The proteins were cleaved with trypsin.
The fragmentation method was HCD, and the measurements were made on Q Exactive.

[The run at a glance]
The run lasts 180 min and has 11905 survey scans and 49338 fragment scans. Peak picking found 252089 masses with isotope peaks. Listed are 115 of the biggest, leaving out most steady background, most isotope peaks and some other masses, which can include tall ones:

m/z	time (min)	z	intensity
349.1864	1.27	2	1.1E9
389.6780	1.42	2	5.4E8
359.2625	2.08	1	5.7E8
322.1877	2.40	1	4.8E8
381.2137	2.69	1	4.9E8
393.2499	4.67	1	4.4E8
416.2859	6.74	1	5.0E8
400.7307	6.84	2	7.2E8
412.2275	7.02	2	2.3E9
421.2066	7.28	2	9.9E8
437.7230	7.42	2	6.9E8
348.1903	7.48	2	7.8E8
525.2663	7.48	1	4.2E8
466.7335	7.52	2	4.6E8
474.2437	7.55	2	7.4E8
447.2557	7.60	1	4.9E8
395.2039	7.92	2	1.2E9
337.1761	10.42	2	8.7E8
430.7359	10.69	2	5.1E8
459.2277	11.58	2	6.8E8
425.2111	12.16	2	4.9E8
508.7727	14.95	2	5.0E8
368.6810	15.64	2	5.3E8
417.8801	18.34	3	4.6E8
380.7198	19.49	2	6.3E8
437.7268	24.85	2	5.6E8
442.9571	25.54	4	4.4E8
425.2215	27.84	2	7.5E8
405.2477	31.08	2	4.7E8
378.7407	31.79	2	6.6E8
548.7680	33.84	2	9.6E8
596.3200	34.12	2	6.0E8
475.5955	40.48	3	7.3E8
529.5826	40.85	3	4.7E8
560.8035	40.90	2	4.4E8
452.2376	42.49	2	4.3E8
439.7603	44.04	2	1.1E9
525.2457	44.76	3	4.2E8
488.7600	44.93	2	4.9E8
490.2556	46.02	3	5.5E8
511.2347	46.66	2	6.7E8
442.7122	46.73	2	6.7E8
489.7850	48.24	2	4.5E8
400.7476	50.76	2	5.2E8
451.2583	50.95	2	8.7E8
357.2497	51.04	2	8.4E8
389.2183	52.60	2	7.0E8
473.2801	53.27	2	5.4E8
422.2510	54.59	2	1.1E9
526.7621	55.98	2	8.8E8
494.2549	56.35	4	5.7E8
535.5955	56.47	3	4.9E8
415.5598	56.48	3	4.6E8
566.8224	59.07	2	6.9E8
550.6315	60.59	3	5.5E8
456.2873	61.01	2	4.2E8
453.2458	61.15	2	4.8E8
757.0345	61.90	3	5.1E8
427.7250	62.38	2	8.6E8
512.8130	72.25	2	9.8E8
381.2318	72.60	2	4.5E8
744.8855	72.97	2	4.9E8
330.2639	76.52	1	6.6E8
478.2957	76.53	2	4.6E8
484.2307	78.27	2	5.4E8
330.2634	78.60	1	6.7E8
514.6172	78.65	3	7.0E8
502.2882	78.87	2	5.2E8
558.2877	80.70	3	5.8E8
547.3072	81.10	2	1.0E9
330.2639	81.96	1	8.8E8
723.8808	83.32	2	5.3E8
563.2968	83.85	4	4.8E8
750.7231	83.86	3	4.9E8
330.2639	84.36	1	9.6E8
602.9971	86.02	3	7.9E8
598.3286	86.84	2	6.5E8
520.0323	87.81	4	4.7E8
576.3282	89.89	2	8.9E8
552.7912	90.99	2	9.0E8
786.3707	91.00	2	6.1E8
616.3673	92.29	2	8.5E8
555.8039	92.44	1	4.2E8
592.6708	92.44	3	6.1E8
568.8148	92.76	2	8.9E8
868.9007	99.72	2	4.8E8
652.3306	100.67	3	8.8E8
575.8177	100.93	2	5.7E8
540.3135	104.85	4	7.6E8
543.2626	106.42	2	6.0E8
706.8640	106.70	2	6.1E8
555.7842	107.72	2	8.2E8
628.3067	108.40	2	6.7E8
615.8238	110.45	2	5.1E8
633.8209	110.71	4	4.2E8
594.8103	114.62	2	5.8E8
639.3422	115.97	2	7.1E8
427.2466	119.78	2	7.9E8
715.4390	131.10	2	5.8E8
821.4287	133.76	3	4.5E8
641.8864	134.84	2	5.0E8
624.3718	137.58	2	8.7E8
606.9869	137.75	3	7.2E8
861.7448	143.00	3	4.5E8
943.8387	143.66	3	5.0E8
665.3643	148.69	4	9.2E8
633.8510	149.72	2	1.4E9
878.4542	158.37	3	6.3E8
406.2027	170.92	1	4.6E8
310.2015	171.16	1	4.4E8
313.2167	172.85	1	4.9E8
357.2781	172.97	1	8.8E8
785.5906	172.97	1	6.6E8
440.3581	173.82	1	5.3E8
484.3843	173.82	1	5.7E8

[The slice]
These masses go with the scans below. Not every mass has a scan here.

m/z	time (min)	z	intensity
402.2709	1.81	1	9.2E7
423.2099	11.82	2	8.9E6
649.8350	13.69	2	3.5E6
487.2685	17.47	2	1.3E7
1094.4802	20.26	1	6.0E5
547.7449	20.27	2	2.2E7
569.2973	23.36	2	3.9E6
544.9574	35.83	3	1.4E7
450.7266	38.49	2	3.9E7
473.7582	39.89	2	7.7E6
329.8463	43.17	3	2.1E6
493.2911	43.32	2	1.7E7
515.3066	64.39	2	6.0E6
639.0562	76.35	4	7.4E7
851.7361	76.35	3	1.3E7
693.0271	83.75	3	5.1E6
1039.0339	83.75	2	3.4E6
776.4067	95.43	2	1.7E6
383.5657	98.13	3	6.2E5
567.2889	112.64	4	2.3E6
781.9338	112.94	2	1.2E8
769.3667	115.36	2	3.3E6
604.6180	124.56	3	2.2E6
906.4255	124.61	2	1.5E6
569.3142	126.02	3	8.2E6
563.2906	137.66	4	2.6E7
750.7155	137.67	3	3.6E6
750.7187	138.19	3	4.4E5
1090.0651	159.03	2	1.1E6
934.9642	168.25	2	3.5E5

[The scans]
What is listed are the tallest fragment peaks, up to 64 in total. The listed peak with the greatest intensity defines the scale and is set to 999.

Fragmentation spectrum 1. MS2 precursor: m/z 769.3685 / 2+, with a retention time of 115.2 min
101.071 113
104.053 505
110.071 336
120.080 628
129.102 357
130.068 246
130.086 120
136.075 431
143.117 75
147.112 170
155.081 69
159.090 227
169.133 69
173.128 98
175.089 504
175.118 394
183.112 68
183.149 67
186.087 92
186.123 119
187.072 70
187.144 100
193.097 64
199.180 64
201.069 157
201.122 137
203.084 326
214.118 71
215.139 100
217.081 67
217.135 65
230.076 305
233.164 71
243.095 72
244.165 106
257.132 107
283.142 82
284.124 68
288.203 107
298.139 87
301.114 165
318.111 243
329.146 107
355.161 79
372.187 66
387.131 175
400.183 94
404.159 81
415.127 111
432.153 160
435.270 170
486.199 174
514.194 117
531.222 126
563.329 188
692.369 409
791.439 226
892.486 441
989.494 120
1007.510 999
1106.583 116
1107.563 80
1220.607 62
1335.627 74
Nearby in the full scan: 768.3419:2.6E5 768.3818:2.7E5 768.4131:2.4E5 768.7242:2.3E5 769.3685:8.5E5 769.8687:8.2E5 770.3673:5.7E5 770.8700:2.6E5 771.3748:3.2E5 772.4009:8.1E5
Assignment: MADNVDTVEQFLR
Confidence in the match: near certain, 99%
Identified fragments: 175.118: y1 | 288.203: y2 | 435.270: y3 | 563.329: y4 | 692.369: y5 | 791.439: y6 | 892.486: y7 | 1007.510: y8 | 1106.583: y9 | 203.084: b2 | 318.111: b3 | 432.153: b4 | 531.222: b5 | 989.494: y8-H2O | 415.127: b4-NH3 | 514.194: b5-NH3 | 175.089: a2 | 404.159: a4 | 173.128: int(TV-CO) | 183.112: int(TV-H2O) | 186.123: int(NV-CO) | 187.072: int(AD) | 201.122: int(TV) | 214.118: int(NV) | 217.081: int(DT) | 230.076: int(DN) | 301.114: int(ADN) | 329.146: int(DNV) | 400.183: int(ADNV) | 101.071: Imm-Q | 104.053: Imm-M | 120.080: Imm-F

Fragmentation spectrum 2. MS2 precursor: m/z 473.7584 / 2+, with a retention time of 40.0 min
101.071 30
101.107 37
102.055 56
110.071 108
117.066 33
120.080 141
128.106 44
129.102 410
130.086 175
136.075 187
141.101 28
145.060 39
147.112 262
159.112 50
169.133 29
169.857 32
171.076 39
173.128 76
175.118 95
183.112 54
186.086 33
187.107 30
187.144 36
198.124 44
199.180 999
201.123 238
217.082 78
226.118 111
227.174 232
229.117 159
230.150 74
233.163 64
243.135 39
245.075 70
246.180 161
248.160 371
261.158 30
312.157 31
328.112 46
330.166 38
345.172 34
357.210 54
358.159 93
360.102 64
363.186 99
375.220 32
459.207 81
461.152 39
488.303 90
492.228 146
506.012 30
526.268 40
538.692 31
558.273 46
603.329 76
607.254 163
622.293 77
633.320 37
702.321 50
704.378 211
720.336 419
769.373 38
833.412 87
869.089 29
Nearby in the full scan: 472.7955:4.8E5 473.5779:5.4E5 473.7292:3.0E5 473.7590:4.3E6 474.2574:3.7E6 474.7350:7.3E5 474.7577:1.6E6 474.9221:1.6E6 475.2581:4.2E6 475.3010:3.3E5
Assignment: IILDEDTK
Confidence in the match: near certain, 99%
Identified fragments: 147.112: y1 | 248.160: y2 | 363.186: y3 | 492.228: y4 | 607.254: y5 | 720.336: y6 | 227.174: b2 | 129.102: y1-H2O | 130.086: y1-NH3 | 230.150: y2-H2O | 345.172: y3-H2O | 702.321: y6-H2O | 199.180: a2 | 201.123: int(LD-CO) | 217.082: int(DT) | 229.117: int(LD) | 245.075: int(DE) | 358.159: int(LDE) | 360.102: int(DED) | 461.152: int(DEDT) | 101.107: Imm-K | 102.055: Imm-E

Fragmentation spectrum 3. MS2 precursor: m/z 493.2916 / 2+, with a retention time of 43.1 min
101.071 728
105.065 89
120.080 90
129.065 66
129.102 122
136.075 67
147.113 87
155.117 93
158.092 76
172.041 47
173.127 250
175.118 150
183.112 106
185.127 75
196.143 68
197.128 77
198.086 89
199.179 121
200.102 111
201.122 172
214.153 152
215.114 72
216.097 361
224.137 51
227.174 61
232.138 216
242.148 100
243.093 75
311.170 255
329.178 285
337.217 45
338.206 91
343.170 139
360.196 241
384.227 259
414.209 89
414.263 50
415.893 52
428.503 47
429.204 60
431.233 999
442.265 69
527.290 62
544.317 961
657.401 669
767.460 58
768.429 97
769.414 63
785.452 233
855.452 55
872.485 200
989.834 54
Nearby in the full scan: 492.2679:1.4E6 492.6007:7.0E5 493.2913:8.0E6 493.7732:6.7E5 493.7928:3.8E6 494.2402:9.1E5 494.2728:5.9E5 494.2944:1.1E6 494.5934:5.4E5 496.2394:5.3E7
Assignment: LSQLLAQGR
Confidence in the match: near certain, 99%
Identified fragments: 175.118: y1 | 232.138: y2 | 360.196: y3 | 431.233: y4 | 544.317: y5 | 657.401: y6 | 785.452: y7 | 872.485: y8 | 201.122: b2 | 329.178: b3 | 442.265: b4 | 158.092: y1-NH3 | 215.114: y2-NH3 | 343.170: y3-NH3 | 414.209: y4-NH3 | 527.290: y5-NH3 | 768.429: y7-NH3 | 855.452: y8-NH3 | 183.112: b2-H2O | 311.170: b3-H2O | 173.127: a2 | 185.127: int(LA) | 198.086: int(SQ-H2O) | 199.179: int(LL-CO) | 200.102: int(AQ) | 214.153: int(QL-CO) | 216.097: int(SQ) | 227.174: int(LL) | 242.148: int(QL) | 101.071: Imm-Q

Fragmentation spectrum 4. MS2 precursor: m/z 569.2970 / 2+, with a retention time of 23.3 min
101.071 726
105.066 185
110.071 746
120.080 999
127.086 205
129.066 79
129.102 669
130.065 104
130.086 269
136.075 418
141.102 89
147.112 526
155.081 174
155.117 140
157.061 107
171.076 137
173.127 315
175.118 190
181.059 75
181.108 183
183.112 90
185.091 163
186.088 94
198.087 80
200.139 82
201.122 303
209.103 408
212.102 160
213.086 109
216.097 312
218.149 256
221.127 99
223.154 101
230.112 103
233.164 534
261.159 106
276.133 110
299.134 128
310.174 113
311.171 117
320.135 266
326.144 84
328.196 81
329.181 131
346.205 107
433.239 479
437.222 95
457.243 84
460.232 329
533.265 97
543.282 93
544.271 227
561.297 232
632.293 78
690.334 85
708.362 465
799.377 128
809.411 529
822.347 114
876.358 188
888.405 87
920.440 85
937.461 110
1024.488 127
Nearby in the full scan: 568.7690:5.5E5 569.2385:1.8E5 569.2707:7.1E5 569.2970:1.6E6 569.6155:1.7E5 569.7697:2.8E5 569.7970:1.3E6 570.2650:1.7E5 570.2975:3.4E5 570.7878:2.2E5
Assignment: LSQTFQSQAK
Confidence in the match: near certain, 99%
Identified fragments: 147.112: y1 | 218.149: y2 | 346.205: y3 | 433.239: y4 | 561.297: y5 | 708.362: y6 | 809.411: y7 | 937.461: y8 | 201.122: b2 | 329.181: b3 | 920.440: b8 | 129.102: y1-H2O | 130.086: y1-NH3 | 200.139: y2-H2O | 328.196: y3-H2O | 543.282: y5-H2O | 544.271: y5-NH3 | 460.232: y8-H2O++ | 183.112: b2-H2O | 311.171: b3-H2O | 173.127: a2 | 198.087: int(SQ-H2O) | 212.102: int(QT-H2O) | 216.097: int(SQ) | 230.112: int(QT) | 276.133: int(FQ) | 101.071: Imm-Q | 120.080: Imm-F

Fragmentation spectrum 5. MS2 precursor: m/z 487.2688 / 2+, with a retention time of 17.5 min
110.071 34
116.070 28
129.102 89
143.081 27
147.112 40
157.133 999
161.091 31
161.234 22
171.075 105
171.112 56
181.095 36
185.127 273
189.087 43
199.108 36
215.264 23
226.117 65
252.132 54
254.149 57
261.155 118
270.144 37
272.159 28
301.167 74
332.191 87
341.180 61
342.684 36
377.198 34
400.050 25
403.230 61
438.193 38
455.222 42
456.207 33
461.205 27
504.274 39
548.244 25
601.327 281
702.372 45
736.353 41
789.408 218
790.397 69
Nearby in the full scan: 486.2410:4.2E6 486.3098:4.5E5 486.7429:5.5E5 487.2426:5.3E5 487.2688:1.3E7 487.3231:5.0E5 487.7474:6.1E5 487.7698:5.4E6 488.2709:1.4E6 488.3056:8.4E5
Assignment: AISTPTAANK
Confidence in the match: near certain, 99%
Identified fragments: 147.112: y1 | 261.155: y2 | 332.191: y3 | 403.230: y4 | 504.274: y5 | 601.327: y6 | 301.167: y6++ | 702.372: y7 | 789.408: y8 | 185.127: b2 | 272.159: b3 | 129.102: y1-H2O | 342.684: y7-H2O++ | 254.149: b3-H2O | 157.133: a2 | 143.081: int(AA) | 161.091: int(ST-CO) | 171.075: int(ST-H2O) | 171.112: int(TP-CO) | 181.095: int(TP-H2O) | 189.087: int(ST) | 199.108: int(TP) | 252.132: int(PTA-H2O) | 270.144: int(PTA) | 341.180: int(PTAA) | 455.222: int(PTAAN)

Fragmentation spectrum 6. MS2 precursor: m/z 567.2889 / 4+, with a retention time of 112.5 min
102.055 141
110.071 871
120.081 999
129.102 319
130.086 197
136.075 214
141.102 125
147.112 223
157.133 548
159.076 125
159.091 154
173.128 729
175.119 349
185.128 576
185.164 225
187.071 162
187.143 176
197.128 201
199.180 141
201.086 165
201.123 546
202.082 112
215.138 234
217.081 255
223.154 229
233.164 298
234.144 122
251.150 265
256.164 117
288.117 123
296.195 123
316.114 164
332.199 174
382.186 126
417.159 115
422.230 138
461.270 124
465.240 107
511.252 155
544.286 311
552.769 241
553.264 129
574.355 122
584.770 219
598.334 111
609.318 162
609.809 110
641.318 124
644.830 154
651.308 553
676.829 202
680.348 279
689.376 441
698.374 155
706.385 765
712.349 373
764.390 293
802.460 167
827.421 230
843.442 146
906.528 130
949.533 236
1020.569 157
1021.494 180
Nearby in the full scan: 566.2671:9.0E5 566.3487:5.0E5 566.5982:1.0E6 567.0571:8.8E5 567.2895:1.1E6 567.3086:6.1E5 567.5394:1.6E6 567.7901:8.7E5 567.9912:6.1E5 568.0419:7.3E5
Assignment: LSLTDAEIAAIM[+15.9949]GHEMAHALR
Confidence in the match: very likely, 90%
Identified fragments: 175.119: y1 | 698.374: y6 | 827.421: y7 | 1021.494: y9 | 511.252: y9++ | 584.770: y10++ | 641.318: y11++ | 676.829: y12++ | 712.349: y13++ | 201.123: b2 | 843.442: b8 | 552.769: y10-CH4SO++ | 644.830: y12-CH4SO++ | 680.348: y13-CH4SO++ | 296.195: b3-H2O | 173.128: a2 | 256.164: int(IAA) | 288.117: int(TDA) | 316.114: int(DAE) | 417.159: int(TDAE) | 102.055: Imm-E | 110.071: Imm-H

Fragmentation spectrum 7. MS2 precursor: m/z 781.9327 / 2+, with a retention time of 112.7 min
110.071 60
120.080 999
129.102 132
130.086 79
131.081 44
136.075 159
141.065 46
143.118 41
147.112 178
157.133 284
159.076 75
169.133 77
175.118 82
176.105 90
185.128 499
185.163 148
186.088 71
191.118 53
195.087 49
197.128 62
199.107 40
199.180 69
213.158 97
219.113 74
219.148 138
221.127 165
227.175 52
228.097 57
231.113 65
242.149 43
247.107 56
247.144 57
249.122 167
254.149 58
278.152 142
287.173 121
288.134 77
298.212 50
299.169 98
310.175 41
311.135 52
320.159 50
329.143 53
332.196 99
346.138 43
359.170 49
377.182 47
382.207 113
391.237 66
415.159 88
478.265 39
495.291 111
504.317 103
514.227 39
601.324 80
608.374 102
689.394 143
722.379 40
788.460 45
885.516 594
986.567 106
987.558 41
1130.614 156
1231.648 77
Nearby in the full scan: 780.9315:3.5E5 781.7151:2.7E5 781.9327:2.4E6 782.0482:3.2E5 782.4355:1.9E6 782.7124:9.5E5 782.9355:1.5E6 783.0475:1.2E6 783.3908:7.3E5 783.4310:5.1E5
Assignment: IAFTGSTPVGQLIMK
Confidence in the match: near certain, 99%
Identified fragments: 147.112: y1 | 278.152: y2 | 391.237: y3 | 504.317: y4 | 689.394: y6 | 788.460: y7 | 885.516: y8 | 986.567: y9 | 1130.614: y11 | 1231.648: y12 | 185.128: b2 | 332.196: b3 | 129.102: y1-H2O | 130.086: y1-NH3 | 157.133: a2 | 131.081: int(TG-CO) | 141.065: int(TG-H2O) | 159.076: int(TG) | 169.133: int(PV-CO) | 186.088: int(GQ) | 191.118: int(AF-CO) | 197.128: int(PV) | 199.107: int(TP) | 199.180: int(LI-CO) | 219.113: int(AF) | 221.127: int(FT-CO) | 227.175: int(LI) | 231.113: int(FT-H2O) | 242.149: int(QL) | 249.122: int(FT) | 254.149: int(PVG) | 299.169: int(GQL) | 320.159: int(AFT) | 377.182: int(AFTG) | 382.207: int(PVGQ) | 495.291: int(PVGQL) | 608.374: int(PVGQLI) | 120.080: Imm-F

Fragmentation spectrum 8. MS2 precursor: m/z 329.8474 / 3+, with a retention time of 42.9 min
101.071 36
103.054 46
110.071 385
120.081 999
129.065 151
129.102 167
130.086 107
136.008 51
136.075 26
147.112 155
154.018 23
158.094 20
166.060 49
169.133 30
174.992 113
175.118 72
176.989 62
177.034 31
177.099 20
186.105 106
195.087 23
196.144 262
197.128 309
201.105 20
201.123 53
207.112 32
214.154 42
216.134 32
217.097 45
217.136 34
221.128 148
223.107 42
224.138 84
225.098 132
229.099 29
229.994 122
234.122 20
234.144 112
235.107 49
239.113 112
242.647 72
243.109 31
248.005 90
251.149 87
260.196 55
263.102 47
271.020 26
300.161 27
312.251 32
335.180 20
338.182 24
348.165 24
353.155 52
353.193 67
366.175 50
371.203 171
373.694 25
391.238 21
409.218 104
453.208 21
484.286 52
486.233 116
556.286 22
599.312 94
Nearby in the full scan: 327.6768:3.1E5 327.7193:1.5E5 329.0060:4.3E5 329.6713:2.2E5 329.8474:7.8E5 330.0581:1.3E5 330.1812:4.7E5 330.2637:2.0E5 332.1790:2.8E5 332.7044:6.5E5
Assignment: QIFDIH[+15.9949]AK
Confidence in the match: toss-up, 40%
Identified fragments: 147.112: y1 | 371.203: y3 | 186.105: y3++ | 484.286: y4 | 242.647: y4++ | 599.312: y5 | 300.161: y5++ | 373.694: y6++ | 129.102: y1-H2O | 130.086: y1-NH3 | 201.123: y2-NH3 | 353.193: y3-H2O | 224.138: b2-H2O | 486.233: b4-H2O | 101.071: a1 | 214.154: a2 | 225.098: int(H[+15.9949]A) | 235.107: int(FD-CO) | 263.102: int(FD) | 338.182: int(IH[+15.9949]A) | 453.208: int(DIH[+15.9949]A) | 110.071: Imm-H | 120.081: Imm-F

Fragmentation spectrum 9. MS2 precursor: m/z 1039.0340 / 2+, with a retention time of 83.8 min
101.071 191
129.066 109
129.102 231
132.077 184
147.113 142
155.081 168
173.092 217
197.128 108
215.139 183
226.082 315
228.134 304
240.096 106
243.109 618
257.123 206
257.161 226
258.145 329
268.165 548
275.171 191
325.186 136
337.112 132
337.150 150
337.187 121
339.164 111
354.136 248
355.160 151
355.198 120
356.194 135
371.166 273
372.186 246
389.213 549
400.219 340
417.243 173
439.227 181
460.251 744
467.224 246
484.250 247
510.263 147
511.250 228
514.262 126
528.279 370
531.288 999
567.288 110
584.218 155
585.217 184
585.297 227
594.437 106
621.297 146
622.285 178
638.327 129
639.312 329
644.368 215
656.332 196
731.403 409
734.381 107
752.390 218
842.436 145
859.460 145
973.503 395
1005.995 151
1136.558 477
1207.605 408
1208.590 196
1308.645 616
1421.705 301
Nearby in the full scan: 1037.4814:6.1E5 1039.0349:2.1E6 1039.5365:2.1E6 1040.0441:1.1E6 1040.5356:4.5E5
Assignment: ATLNQQLTAYNQSLAANQK
Confidence in the match: near certain, 99%
Identified fragments: 147.113: y1 | 275.171: y2 | 389.213: y3 | 460.251: y4 | 531.288: y5 | 644.368: y6 | 731.403: y7 | 859.460: y8 | 973.503: y9 | 1136.558: y10 | 1207.605: y11 | 1308.645: y12 | 173.092: b2 | 400.219: b4 | 528.279: b5 | 656.332: b6 | 129.102: y1-H2O | 257.161: y2-H2O | 258.145: y2-NH3 | 372.186: y3-NH3 | 514.262: y5-NH3 | 842.436: y8-NH3 | 155.081: b2-H2O | 268.165: b3-H2O | 510.263: b5-H2O | 511.250: b5-NH3 | 638.327: b6-H2O | 639.312: b6-NH3 | 752.390: b7-NH3 | 197.128: int(TL-H2O) | 215.139: int(TL) | 228.134: int(LN) | 243.109: int(NQ) | 257.123: int(QQ) | 356.194: int(LNQ) | 371.166: int(NQQ) | 484.250: int(LNQQ) | 101.071: Imm-Q

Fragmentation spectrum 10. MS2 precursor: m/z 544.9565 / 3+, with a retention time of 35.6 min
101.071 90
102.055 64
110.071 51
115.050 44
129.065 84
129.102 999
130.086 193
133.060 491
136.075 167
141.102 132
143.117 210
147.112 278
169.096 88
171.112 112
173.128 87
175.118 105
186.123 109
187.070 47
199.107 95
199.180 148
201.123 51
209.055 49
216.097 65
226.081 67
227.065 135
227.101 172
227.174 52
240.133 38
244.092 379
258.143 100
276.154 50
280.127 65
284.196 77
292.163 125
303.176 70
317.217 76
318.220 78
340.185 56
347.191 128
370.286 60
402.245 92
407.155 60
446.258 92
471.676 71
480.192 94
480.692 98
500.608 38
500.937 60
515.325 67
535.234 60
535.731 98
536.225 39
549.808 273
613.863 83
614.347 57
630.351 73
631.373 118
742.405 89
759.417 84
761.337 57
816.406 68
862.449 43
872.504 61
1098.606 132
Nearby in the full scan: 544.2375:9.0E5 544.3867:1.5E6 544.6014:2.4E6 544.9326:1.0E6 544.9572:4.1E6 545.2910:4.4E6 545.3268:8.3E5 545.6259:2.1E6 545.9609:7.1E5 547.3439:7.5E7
Assignment: DQYKPEIQK[+57.0215]VAEK
Confidence in the match: very likely, 90%
Identified fragments: 147.112: y1 | 276.154: y2 | 347.191: y3 | 446.258: y4 | 631.373: y5 | 1098.606: y9 | 549.808: y9++ | 759.417: y12++ | 244.092: b2 | 407.155: b3 | 761.337: b6 | 129.102: y1-H2O | 130.086: y1-NH3 | 258.143: y2-H2O | 614.347: y5-NH3 | 742.405: y6-NH3 | 226.081: b2-H2O | 227.065: b2-NH3 | 216.097: a2 | 340.185: int(PEI) | 101.071: Imm-Q | 102.055: Imm-E | 136.075: Imm-Y

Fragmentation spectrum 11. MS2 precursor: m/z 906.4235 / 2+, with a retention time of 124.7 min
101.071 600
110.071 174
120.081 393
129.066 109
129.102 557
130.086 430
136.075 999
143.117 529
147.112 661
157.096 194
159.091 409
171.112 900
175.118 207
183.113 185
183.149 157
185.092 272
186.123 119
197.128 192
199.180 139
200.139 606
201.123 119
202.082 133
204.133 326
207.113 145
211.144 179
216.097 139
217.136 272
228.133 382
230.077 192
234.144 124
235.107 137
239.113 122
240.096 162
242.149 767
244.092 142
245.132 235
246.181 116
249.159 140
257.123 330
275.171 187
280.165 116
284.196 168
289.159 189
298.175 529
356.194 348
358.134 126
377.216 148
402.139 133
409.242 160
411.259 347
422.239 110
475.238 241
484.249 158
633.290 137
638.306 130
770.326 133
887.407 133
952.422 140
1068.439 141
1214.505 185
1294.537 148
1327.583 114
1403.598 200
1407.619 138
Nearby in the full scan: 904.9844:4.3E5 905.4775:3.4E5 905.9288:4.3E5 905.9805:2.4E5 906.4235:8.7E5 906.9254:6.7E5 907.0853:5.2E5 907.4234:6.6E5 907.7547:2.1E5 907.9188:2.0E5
Assignment: GLAYIDDYLNQDYVK with a sodium ion in place of a proton (+21.982 Da) (unlocalised)
Confidence in the match: very likely, 90%
Identified fragments: 147.112: y1 | 246.181: y2 | 409.242: y3 | 1294.537: y10 | 1407.619: y11 | 171.112: b2 | 242.149: b3 | 770.326: b7 | 1403.598: b12 | 129.102: y1-H2O | 130.086: y1-NH3 | 143.117: a2 | 358.134: int(NQD) | 101.071: Imm-Q | 136.075: Imm-Y

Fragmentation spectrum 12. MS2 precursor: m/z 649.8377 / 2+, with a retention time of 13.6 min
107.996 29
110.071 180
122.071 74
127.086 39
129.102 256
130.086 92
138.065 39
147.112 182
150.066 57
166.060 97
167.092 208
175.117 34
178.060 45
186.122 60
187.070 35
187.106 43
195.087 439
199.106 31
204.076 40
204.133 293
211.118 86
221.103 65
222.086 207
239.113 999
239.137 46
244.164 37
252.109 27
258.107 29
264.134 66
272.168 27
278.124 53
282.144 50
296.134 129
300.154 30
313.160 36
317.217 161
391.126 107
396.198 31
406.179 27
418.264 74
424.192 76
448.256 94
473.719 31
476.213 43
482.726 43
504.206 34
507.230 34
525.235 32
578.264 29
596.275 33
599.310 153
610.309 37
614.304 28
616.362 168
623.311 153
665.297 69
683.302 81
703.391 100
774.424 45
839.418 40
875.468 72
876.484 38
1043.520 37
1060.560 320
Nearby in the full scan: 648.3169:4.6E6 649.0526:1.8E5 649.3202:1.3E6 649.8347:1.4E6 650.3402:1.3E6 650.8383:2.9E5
Assignment: THGQTASPTTLGK
Confidence in the match: near certain, 99%
Identified fragments: 147.112: y1 | 204.133: y2 | 317.217: y3 | 418.264: y4 | 616.362: y6 | 703.391: y7 | 774.424: y8 | 875.468: y9 | 1060.560: y11 | 599.310: y12++ | 239.113: b2 | 296.134: b3 | 424.192: b4 | 525.235: b5 | 596.275: b6 | 683.302: b7 | 129.102: y1-H2O | 130.086: y1-NH3 | 186.122: y2-H2O | 187.106: y2-NH3 | 1043.520: y11-NH3 | 221.103: b2-H2O | 278.124: b3-H2O | 406.179: b4-H2O | 507.230: b5-H2O | 578.264: b6-H2O | 665.297: b7-H2O | 482.726: b10-H2O++ | 211.118: a2 | 396.198: a4 | 167.092: int(HG-CO) | 195.087: int(HG) | 199.106: int(PT) | 282.144: int(PTT-H2O) | 300.154: int(PTT) | 110.071: Imm-H

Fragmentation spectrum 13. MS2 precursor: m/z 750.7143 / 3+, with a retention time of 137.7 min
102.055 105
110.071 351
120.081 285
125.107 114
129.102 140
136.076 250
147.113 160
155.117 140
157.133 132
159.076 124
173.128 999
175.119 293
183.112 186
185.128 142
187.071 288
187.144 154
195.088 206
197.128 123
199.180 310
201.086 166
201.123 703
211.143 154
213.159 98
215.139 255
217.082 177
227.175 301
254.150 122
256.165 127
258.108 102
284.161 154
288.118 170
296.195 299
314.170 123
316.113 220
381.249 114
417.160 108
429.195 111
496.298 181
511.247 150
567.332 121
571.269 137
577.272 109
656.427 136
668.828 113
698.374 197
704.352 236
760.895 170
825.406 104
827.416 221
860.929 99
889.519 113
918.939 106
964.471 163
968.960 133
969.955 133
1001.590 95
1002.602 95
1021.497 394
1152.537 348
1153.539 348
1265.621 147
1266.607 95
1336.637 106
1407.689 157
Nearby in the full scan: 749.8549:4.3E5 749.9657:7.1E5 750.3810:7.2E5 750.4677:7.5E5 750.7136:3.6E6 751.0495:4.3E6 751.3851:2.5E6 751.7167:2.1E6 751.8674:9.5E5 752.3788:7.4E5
Compared with scan 6, the neutral mass is about 16.01 Da lighter. Recurring here: that scan's b2, y1, y6, y7, y9 and y9++. Moved by the same mass, divided by the ion's charge: scan 6's y12++ to 668.828, y13++ to 704.352.
Assignment: LSLTDAEIAAIMGHEMAHALR
Confidence in the match: near certain, 99%
Identified fragments: 175.119: y1 | 496.298: y4 | 567.332: y5 | 698.374: y6 | 827.416: y7 | 964.471: y8 | 1021.497: y9 | 511.247: y9++ | 1152.537: y10 | 1265.621: y11 | 1336.637: y12 | 668.828: y12++ | 1407.689: y13 | 704.352: y13++ | 760.895: y14++ | 825.406: y15++ | 860.929: y16++ | 968.960: y18++ | 201.123: b2 | 183.112: b2-H2O | 296.195: b3-H2O | 173.128: a2 | 157.133: int(IA-CO) | 159.076: int(DA-CO) | 185.128: int(IA) | 187.071: int(DA) | 187.144: int(LT-CO) | 195.088: int(GH) | 197.128: int(LT-H2O) | 201.086: int(AE) | 215.139: int(LT) | 217.082: int(TD) | 256.165: int(IAA) | 288.118: int(TDA) | 314.170: int(AEI) | 316.113: int(DAE) | 417.160: int(TDAE) | 429.195: int(DAEI) | 102.055: Imm-E | 110.071: Imm-H | 1153.539: y10 isotope

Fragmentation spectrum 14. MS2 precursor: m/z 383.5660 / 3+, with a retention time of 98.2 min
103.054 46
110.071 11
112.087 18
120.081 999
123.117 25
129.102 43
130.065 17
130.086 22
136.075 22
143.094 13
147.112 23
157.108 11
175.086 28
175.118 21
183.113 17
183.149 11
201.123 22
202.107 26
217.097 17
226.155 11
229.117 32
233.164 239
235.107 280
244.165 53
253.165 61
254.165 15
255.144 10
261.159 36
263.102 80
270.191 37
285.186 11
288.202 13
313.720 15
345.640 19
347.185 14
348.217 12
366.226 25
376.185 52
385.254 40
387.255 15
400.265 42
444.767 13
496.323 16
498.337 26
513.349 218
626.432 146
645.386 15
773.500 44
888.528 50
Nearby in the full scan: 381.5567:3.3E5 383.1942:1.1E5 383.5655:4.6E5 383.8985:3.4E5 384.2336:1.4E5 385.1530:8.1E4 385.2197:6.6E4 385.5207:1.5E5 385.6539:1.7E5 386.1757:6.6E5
Assignment: FIDFILRPK
Confidence in the match: near certain, 99%
Identified fragments: 147.112: y1 | 244.165: y2 | 400.265: y3 | 513.349: y4 | 626.432: y5 | 313.720: y5++ | 773.500: y6 | 387.255: y6++ | 888.528: y7 | 444.767: y7++ | 261.159: b2 | 376.185: b3 | 129.102: y1-H2O | 130.086: y1-NH3 | 226.155: y2-H2O | 496.323: y4-NH3 | 233.164: a2 | 201.123: int(ID-CO) | 229.117: int(ID) | 235.107: int(DF-CO) | 263.102: int(DF) | 270.191: int(LR) | 112.087: Imm-R-NH3 | 120.081: Imm-F

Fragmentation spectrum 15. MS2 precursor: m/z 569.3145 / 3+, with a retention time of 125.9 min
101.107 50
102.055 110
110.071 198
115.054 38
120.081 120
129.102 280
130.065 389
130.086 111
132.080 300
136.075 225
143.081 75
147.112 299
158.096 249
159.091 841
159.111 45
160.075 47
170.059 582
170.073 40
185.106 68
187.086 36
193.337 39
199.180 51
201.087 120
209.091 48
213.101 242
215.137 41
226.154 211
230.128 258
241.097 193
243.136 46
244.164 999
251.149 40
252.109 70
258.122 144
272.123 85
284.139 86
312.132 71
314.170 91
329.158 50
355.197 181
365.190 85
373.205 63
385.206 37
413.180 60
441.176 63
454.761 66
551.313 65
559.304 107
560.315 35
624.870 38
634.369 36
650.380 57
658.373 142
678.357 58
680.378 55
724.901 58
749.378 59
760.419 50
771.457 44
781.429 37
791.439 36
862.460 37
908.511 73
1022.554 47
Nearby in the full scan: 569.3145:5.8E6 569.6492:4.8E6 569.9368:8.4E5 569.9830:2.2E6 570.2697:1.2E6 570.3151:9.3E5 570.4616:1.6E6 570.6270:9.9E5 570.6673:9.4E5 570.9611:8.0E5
Assignment: WAAELLNHLVSVEPK
Confidence in the match: near certain, 99%
Identified fragments: 147.112: y1 | 244.164: y2 | 373.205: y3 | 559.304: y5 | 658.373: y6 | 771.457: y7 | 908.511: y8 | 454.761: y8++ | 1022.554: y9 | 624.870: y11++ | 724.901: y13++ | 760.419: y14++ | 258.122: b2 | 329.158: b3 | 129.102: y1-H2O | 130.086: y1-NH3 | 226.154: y2-H2O | 355.197: y3-H2O | 680.378: y12-H2O++ | 230.128: a2 | 143.081: int(AA) | 201.087: int(AE) | 251.149: int(HL) | 252.109: int(NH) | 272.123: int(AAE) | 314.170: int(AEL) | 365.190: int(LNH) | 385.206: int(AAEL) | 101.107: Imm-K | 102.055: Imm-E | 110.071: Imm-H | 159.091: Imm-W

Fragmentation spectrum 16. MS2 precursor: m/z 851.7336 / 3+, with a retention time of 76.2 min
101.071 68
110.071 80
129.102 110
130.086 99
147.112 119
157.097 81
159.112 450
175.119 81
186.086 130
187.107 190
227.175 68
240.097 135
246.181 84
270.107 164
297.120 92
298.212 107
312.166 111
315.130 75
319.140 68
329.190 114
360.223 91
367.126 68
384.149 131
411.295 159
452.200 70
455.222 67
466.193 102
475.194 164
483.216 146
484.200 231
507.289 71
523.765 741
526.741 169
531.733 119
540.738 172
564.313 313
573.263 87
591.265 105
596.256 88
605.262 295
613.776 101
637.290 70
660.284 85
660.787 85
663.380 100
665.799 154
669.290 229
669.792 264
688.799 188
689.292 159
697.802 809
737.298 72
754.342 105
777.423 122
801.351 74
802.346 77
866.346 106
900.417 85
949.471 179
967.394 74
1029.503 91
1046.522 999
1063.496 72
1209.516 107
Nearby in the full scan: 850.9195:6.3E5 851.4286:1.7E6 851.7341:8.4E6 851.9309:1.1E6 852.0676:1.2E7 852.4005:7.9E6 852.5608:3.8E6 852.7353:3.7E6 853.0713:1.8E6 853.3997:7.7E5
Assignment: SVEM[+15.9949]HHETLEQGLPGDNVGFNVK
Confidence in the match: near certain, 99%
Identified fragments: 147.112: y1 | 246.181: y2 | 360.223: y3 | 507.289: y4 | 564.313: y5 | 663.380: y6 | 777.423: y7 | 949.471: y9 | 1046.522: y10 | 523.765: y10++ | 187.107: b2 | 737.298: b6 | 866.346: b7 | 967.394: b8 | 484.200: b8++ | 540.738: b9++ | 1209.516: b10 | 605.262: b10++ | 669.290: b11++ | 697.802: b12++ | 754.342: b13++ | 129.102: y1-H2O | 130.086: y1-NH3 | 1029.503: y10-NH3 | 802.346: b7-CH4SO | 475.194: b8-H2O++ | 531.733: b9-H2O++ | 596.256: b10-H2O++ | 660.284: b11-H2O++ | 688.799: b12-H2O++ | 689.292: b12-NH3++ | 159.112: a2 | 157.097: int(VG) | 186.086: int(QG) | 270.107: int(PGD) | 297.120: int(EQG-H2O) | 315.130: int(EQG) | 319.140: int(GFN) | 384.149: int(PGDN) | 483.216: int(PGDNV) | 101.071: Imm-Q | 110.071: Imm-H | 660.787: b11-H2O++ isotope | 669.792: b11++ isotope

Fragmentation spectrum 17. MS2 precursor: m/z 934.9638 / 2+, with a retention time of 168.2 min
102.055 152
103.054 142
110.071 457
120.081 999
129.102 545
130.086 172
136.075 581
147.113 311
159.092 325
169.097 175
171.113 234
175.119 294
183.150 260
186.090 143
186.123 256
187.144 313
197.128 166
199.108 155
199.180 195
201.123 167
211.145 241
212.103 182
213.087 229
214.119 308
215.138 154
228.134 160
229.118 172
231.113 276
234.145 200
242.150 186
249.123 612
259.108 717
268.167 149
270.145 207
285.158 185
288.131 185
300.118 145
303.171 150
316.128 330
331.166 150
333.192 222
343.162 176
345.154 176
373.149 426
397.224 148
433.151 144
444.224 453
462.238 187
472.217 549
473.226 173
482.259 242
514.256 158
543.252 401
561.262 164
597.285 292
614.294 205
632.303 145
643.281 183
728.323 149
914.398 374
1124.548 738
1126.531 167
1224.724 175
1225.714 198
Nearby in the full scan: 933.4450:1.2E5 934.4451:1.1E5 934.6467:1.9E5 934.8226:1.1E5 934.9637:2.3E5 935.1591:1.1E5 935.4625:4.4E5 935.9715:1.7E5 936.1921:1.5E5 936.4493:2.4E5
Assignment: EFGGVAALPIWMDFTSK
Confidence in the match: near certain, 99%
Identified fragments: 147.113: y1 | 234.145: y2 | 482.259: y4 | 597.285: y5 | 728.323: y6 | 914.398: y7 | 514.256: y8++ | 1124.548: y9 | 561.262: b6 | 632.303: b7 | 129.102: y1-H2O | 130.086: y1-NH3 | 259.108: b2-H2O | 316.128: b3-H2O | 373.149: b4-H2O | 472.217: b5-H2O | 543.252: b6-H2O | 614.294: b7-H2O | 102.055: a1 | 249.123: a2 | 171.113: int(VA) | 183.150: int(LP-CO) | 211.145: int(LP) | 214.119: int(GGV) | 228.134: int(GVA) | 242.150: int(VAA) | 285.158: int(GGVA) | 397.224: int(PIW) | 433.151: int(WMD) | 120.081: Imm-F | 159.092: Imm-W

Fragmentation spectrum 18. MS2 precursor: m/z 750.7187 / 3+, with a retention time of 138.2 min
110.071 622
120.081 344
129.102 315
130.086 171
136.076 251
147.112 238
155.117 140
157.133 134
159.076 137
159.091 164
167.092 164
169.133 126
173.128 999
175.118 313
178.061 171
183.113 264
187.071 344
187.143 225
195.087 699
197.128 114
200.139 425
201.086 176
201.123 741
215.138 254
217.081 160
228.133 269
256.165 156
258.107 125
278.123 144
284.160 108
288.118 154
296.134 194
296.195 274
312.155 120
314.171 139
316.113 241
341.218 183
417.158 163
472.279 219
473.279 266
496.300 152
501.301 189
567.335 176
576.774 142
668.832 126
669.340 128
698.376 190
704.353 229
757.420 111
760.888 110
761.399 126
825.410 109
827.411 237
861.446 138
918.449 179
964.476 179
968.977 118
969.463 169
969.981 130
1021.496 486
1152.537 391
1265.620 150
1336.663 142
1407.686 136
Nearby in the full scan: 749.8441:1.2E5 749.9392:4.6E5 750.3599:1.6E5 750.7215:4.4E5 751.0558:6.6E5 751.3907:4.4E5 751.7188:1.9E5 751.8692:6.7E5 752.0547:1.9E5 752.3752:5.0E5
The same precursor as scan 13. The peaks in common include that scan's y11, y12, y12++, y13, y13++, y14++, y15++ and y18++.
Assignment: LSLTDAEIAAIMGHEMAHALR
Confidence in the match: near certain, 99%
Identified fragments: 175.118: y1 | 496.300: y4 | 567.335: y5 | 698.376: y6 | 827.411: y7 | 964.476: y8 | 1021.496: y9 | 1152.537: y10 | 576.774: y10++ | 1265.620: y11 | 1336.663: y12 | 668.832: y12++ | 1407.686: y13 | 704.353: y13++ | 760.888: y14++ | 825.410: y15++ | 918.449: y17++ | 968.977: y18++ | 201.123: b2 | 183.113: b2-H2O | 296.195: b3-H2O | 173.128: a2 | 159.076: int(DA-CO) | 167.092: int(GH-CO) | 187.071: int(DA) | 187.143: int(LT-CO) | 195.087: int(GH) | 197.128: int(LT-H2O) | 201.086: int(AE) | 215.138: int(LT) | 217.081: int(TD) | 256.165: int(IAA) | 288.118: int(TDA) | 314.171: int(AEI) | 316.113: int(DAE) | 417.158: int(TDAE) | 110.071: Imm-H | 669.340: y12++ isotope

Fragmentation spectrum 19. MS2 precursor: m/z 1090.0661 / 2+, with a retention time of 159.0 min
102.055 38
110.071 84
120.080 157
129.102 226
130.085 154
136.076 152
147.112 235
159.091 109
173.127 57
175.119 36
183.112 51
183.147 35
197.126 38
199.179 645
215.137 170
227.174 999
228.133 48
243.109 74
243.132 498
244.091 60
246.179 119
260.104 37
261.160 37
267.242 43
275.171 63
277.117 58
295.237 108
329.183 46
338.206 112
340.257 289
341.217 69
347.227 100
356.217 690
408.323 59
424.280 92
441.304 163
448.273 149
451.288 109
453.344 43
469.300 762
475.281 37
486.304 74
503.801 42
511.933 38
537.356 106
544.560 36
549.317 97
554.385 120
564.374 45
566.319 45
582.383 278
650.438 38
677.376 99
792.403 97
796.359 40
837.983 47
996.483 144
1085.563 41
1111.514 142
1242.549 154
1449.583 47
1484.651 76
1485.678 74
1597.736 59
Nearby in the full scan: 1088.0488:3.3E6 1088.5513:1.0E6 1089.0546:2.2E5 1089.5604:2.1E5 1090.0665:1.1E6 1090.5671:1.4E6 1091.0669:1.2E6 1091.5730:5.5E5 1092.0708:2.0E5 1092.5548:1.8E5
Assignment: unassigned

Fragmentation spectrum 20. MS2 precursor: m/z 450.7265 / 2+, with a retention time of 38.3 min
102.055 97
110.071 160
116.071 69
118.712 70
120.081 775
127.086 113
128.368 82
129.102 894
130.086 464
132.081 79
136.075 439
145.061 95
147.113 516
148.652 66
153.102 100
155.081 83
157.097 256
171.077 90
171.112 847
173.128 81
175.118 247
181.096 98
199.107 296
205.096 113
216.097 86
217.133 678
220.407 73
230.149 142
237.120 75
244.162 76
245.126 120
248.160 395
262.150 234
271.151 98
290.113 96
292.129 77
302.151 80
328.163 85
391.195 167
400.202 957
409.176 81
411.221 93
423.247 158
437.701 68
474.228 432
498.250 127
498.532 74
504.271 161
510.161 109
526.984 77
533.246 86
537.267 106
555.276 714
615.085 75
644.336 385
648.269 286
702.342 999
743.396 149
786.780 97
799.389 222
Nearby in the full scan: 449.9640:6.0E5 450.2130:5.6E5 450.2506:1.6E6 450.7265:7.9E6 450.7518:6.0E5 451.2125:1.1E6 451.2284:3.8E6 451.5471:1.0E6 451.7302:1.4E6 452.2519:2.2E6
Assignment: TPFGSYTK
Confidence in the match: near certain, 99%
Identified fragments: 147.113: y1 | 248.160: y2 | 411.221: y3 | 498.250: y4 | 555.276: y5 | 702.342: y6 | 799.389: y7 | 400.202: y7++ | 199.107: b2 | 129.102: y1-H2O | 130.086: y1-NH3 | 230.149: y2-H2O | 537.267: y5-H2O | 391.195: y7-H2O++ | 181.096: b2-H2O | 328.163: b3-H2O | 171.112: a2 | 145.061: int(GS) | 205.096: int(FG) | 217.133: int(PF-CO) | 245.126: int(PF) | 292.129: int(FGS) | 120.081: Imm-F | 136.075: Imm-Y

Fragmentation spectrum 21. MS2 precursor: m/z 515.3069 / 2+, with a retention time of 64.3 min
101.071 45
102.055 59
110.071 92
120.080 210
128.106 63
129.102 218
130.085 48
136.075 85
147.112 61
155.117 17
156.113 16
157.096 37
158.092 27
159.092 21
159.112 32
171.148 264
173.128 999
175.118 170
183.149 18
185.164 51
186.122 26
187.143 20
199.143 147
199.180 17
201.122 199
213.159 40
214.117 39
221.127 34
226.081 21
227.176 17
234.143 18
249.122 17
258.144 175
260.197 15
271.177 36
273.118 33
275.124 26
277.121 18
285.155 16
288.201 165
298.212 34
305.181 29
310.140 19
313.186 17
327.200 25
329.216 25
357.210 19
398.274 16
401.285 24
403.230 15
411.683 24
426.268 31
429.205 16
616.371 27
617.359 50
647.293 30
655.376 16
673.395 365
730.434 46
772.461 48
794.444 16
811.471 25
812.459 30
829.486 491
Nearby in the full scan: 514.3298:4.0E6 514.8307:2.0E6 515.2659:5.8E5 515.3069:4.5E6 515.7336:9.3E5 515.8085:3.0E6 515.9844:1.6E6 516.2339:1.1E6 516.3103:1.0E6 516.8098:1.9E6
Assignment: SIGVGSQILR
Confidence in the match: near certain, 99%
Identified fragments: 175.118: y1 | 288.201: y2 | 401.285: y3 | 616.371: y5 | 673.395: y6 | 772.461: y7 | 829.486: y8 | 201.122: b2 | 258.144: b3 | 357.210: b4 | 158.092: y1-NH3 | 271.177: y2-NH3 | 811.471: y8-H2O | 812.459: y8-NH3 | 173.128: a2 | 329.216: a4 | 129.102: int(GV-CO) | 157.096: int(GV) | 199.180: int(IL-CO) | 214.117: int(GVG) | 227.176: int(IL) | 273.118: int(GSQ) | 327.200: int(IGVG) | 101.071: Imm-Q

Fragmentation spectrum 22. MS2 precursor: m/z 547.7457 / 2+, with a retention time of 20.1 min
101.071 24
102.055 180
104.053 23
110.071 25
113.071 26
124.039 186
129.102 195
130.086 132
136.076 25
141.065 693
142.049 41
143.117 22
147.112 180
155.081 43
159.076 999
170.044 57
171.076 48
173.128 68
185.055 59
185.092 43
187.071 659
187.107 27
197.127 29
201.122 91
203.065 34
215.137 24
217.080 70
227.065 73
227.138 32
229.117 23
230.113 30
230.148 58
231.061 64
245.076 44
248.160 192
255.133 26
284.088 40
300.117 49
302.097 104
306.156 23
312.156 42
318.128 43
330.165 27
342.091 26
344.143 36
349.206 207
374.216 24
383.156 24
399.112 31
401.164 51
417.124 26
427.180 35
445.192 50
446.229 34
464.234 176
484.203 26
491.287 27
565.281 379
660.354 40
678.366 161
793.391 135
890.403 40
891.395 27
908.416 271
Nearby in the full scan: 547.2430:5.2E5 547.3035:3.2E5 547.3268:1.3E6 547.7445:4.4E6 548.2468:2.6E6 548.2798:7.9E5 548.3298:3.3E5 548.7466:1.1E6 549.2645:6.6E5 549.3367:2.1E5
Assignment: GEDDLTDTTK
Confidence in the match: near certain, 99%
Identified fragments: 147.112: y1 | 248.160: y2 | 349.206: y3 | 464.234: y4 | 565.281: y5 | 678.366: y6 | 793.391: y7 | 908.416: y8 | 187.071: b2 | 302.097: b3 | 417.124: b4 | 129.102: y1-H2O | 130.086: y1-NH3 | 230.148: y2-H2O | 660.354: y6-H2O | 890.403: y8-H2O | 891.395: y8-NH3 | 284.088: b3-H2O | 399.112: b4-H2O | 159.076: a2 | 197.127: int(LT-H2O) | 201.122: int(DL-CO) | 203.065: int(DD-CO) | 215.137: int(LT) | 217.080: int(TD) | 227.065: int(ED-H2O) | 229.117: int(DL) | 231.061: int(DD) | 245.076: int(ED) | 300.117: int(TDT-H2O) | 312.156: int(DLT-H2O) | 318.128: int(TDT) | 330.165: int(DLT) | 344.143: int(DDL) | 445.192: int(DDLT) | 102.055: Imm-E

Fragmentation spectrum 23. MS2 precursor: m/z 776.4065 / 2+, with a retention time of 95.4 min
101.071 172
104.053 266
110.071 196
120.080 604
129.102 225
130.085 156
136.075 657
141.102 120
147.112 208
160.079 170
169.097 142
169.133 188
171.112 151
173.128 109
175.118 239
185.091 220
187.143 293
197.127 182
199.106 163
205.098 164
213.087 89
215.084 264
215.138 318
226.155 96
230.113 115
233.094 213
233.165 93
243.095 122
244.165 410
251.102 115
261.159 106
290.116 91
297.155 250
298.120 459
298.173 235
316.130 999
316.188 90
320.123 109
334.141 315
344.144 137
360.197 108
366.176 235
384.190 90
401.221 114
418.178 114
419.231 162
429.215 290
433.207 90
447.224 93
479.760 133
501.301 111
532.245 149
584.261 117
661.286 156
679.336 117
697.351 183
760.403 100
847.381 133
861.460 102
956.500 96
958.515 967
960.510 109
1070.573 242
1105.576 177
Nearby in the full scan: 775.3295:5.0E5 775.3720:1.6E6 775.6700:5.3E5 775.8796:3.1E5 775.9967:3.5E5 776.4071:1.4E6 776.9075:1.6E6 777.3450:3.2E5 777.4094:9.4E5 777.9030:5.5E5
Assignment: MTTLFPTSTAGSLPK
Confidence in the match: near certain, 99%
Identified fragments: 147.112: y1 | 244.165: y2 | 501.301: y5 | 861.460: y9 | 958.515: y10 | 479.760: y10++ | 1105.576: y11 | 233.094: b2 | 334.141: b3 | 447.224: b4 | 129.102: y1-H2O | 130.085: y1-NH3 | 226.155: y2-H2O | 215.084: b2-H2O | 316.130: b3-H2O | 429.215: b4-H2O | 205.098: a2 | 419.231: a4 | 171.112: int(PT-CO) | 187.143: int(TL-CO) | 197.127: int(TL-H2O) | 199.106: int(PT) | 215.138: int(TL) | 230.113: int(TAG) | 233.165: int(LF-CO) | 261.159: int(LF) | 298.173: int(SLP) | 433.207: int(FPTS) | 104.053: Imm-M | 120.080: Imm-F

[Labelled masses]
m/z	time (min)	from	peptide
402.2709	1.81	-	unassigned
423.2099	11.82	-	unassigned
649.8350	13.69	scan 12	THGQTASPTTLGK
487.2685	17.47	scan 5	AISTPTAANK
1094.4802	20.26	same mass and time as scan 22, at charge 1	GEDDLTDTTK
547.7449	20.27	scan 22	GEDDLTDTTK
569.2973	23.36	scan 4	LSQTFQSQAK
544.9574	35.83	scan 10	DQYKPEIQK[+57.0215]VAEK
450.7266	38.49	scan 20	TPFGSYTK
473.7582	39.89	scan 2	IILDEDTK
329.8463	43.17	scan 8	QIFDIH[+15.9949]AK (only a guess)
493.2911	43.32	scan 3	LSQLLAQGR
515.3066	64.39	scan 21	SIGVGSQILR
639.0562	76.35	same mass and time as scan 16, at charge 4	SVEM[+15.9949]HHETLEQGLPGDNVGFNVK
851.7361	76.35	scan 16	SVEM[+15.9949]HHETLEQGLPGDNVGFNVK
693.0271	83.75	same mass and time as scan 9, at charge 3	ATLNQQLTAYNQSLAANQK
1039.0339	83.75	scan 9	ATLNQQLTAYNQSLAANQK
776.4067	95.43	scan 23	MTTLFPTSTAGSLPK
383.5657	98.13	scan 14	FIDFILRPK
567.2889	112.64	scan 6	LSLTDAEIAAIM[+15.9949]GHEMAHALR
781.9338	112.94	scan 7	IAFTGSTPVGQLIMK
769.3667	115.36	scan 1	MADNVDTVEQFLR
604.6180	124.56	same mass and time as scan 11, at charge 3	GLAYIDDYLNQDYVK + a sodium ion in place of a proton (+21.982 Da) (site open)
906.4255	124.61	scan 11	GLAYIDDYLNQDYVK + a sodium ion in place of a proton (+21.982 Da) (site open)
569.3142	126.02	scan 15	WAAELLNHLVSVEPK
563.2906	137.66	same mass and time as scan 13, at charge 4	LSLTDAEIAAIMGHEMAHALR
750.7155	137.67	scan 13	LSLTDAEIAAIMGHEMAHALR
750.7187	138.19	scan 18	LSLTDAEIAAIMGHEMAHALR
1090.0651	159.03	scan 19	unassigned
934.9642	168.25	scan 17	EFGGVAALPIWMDFTSK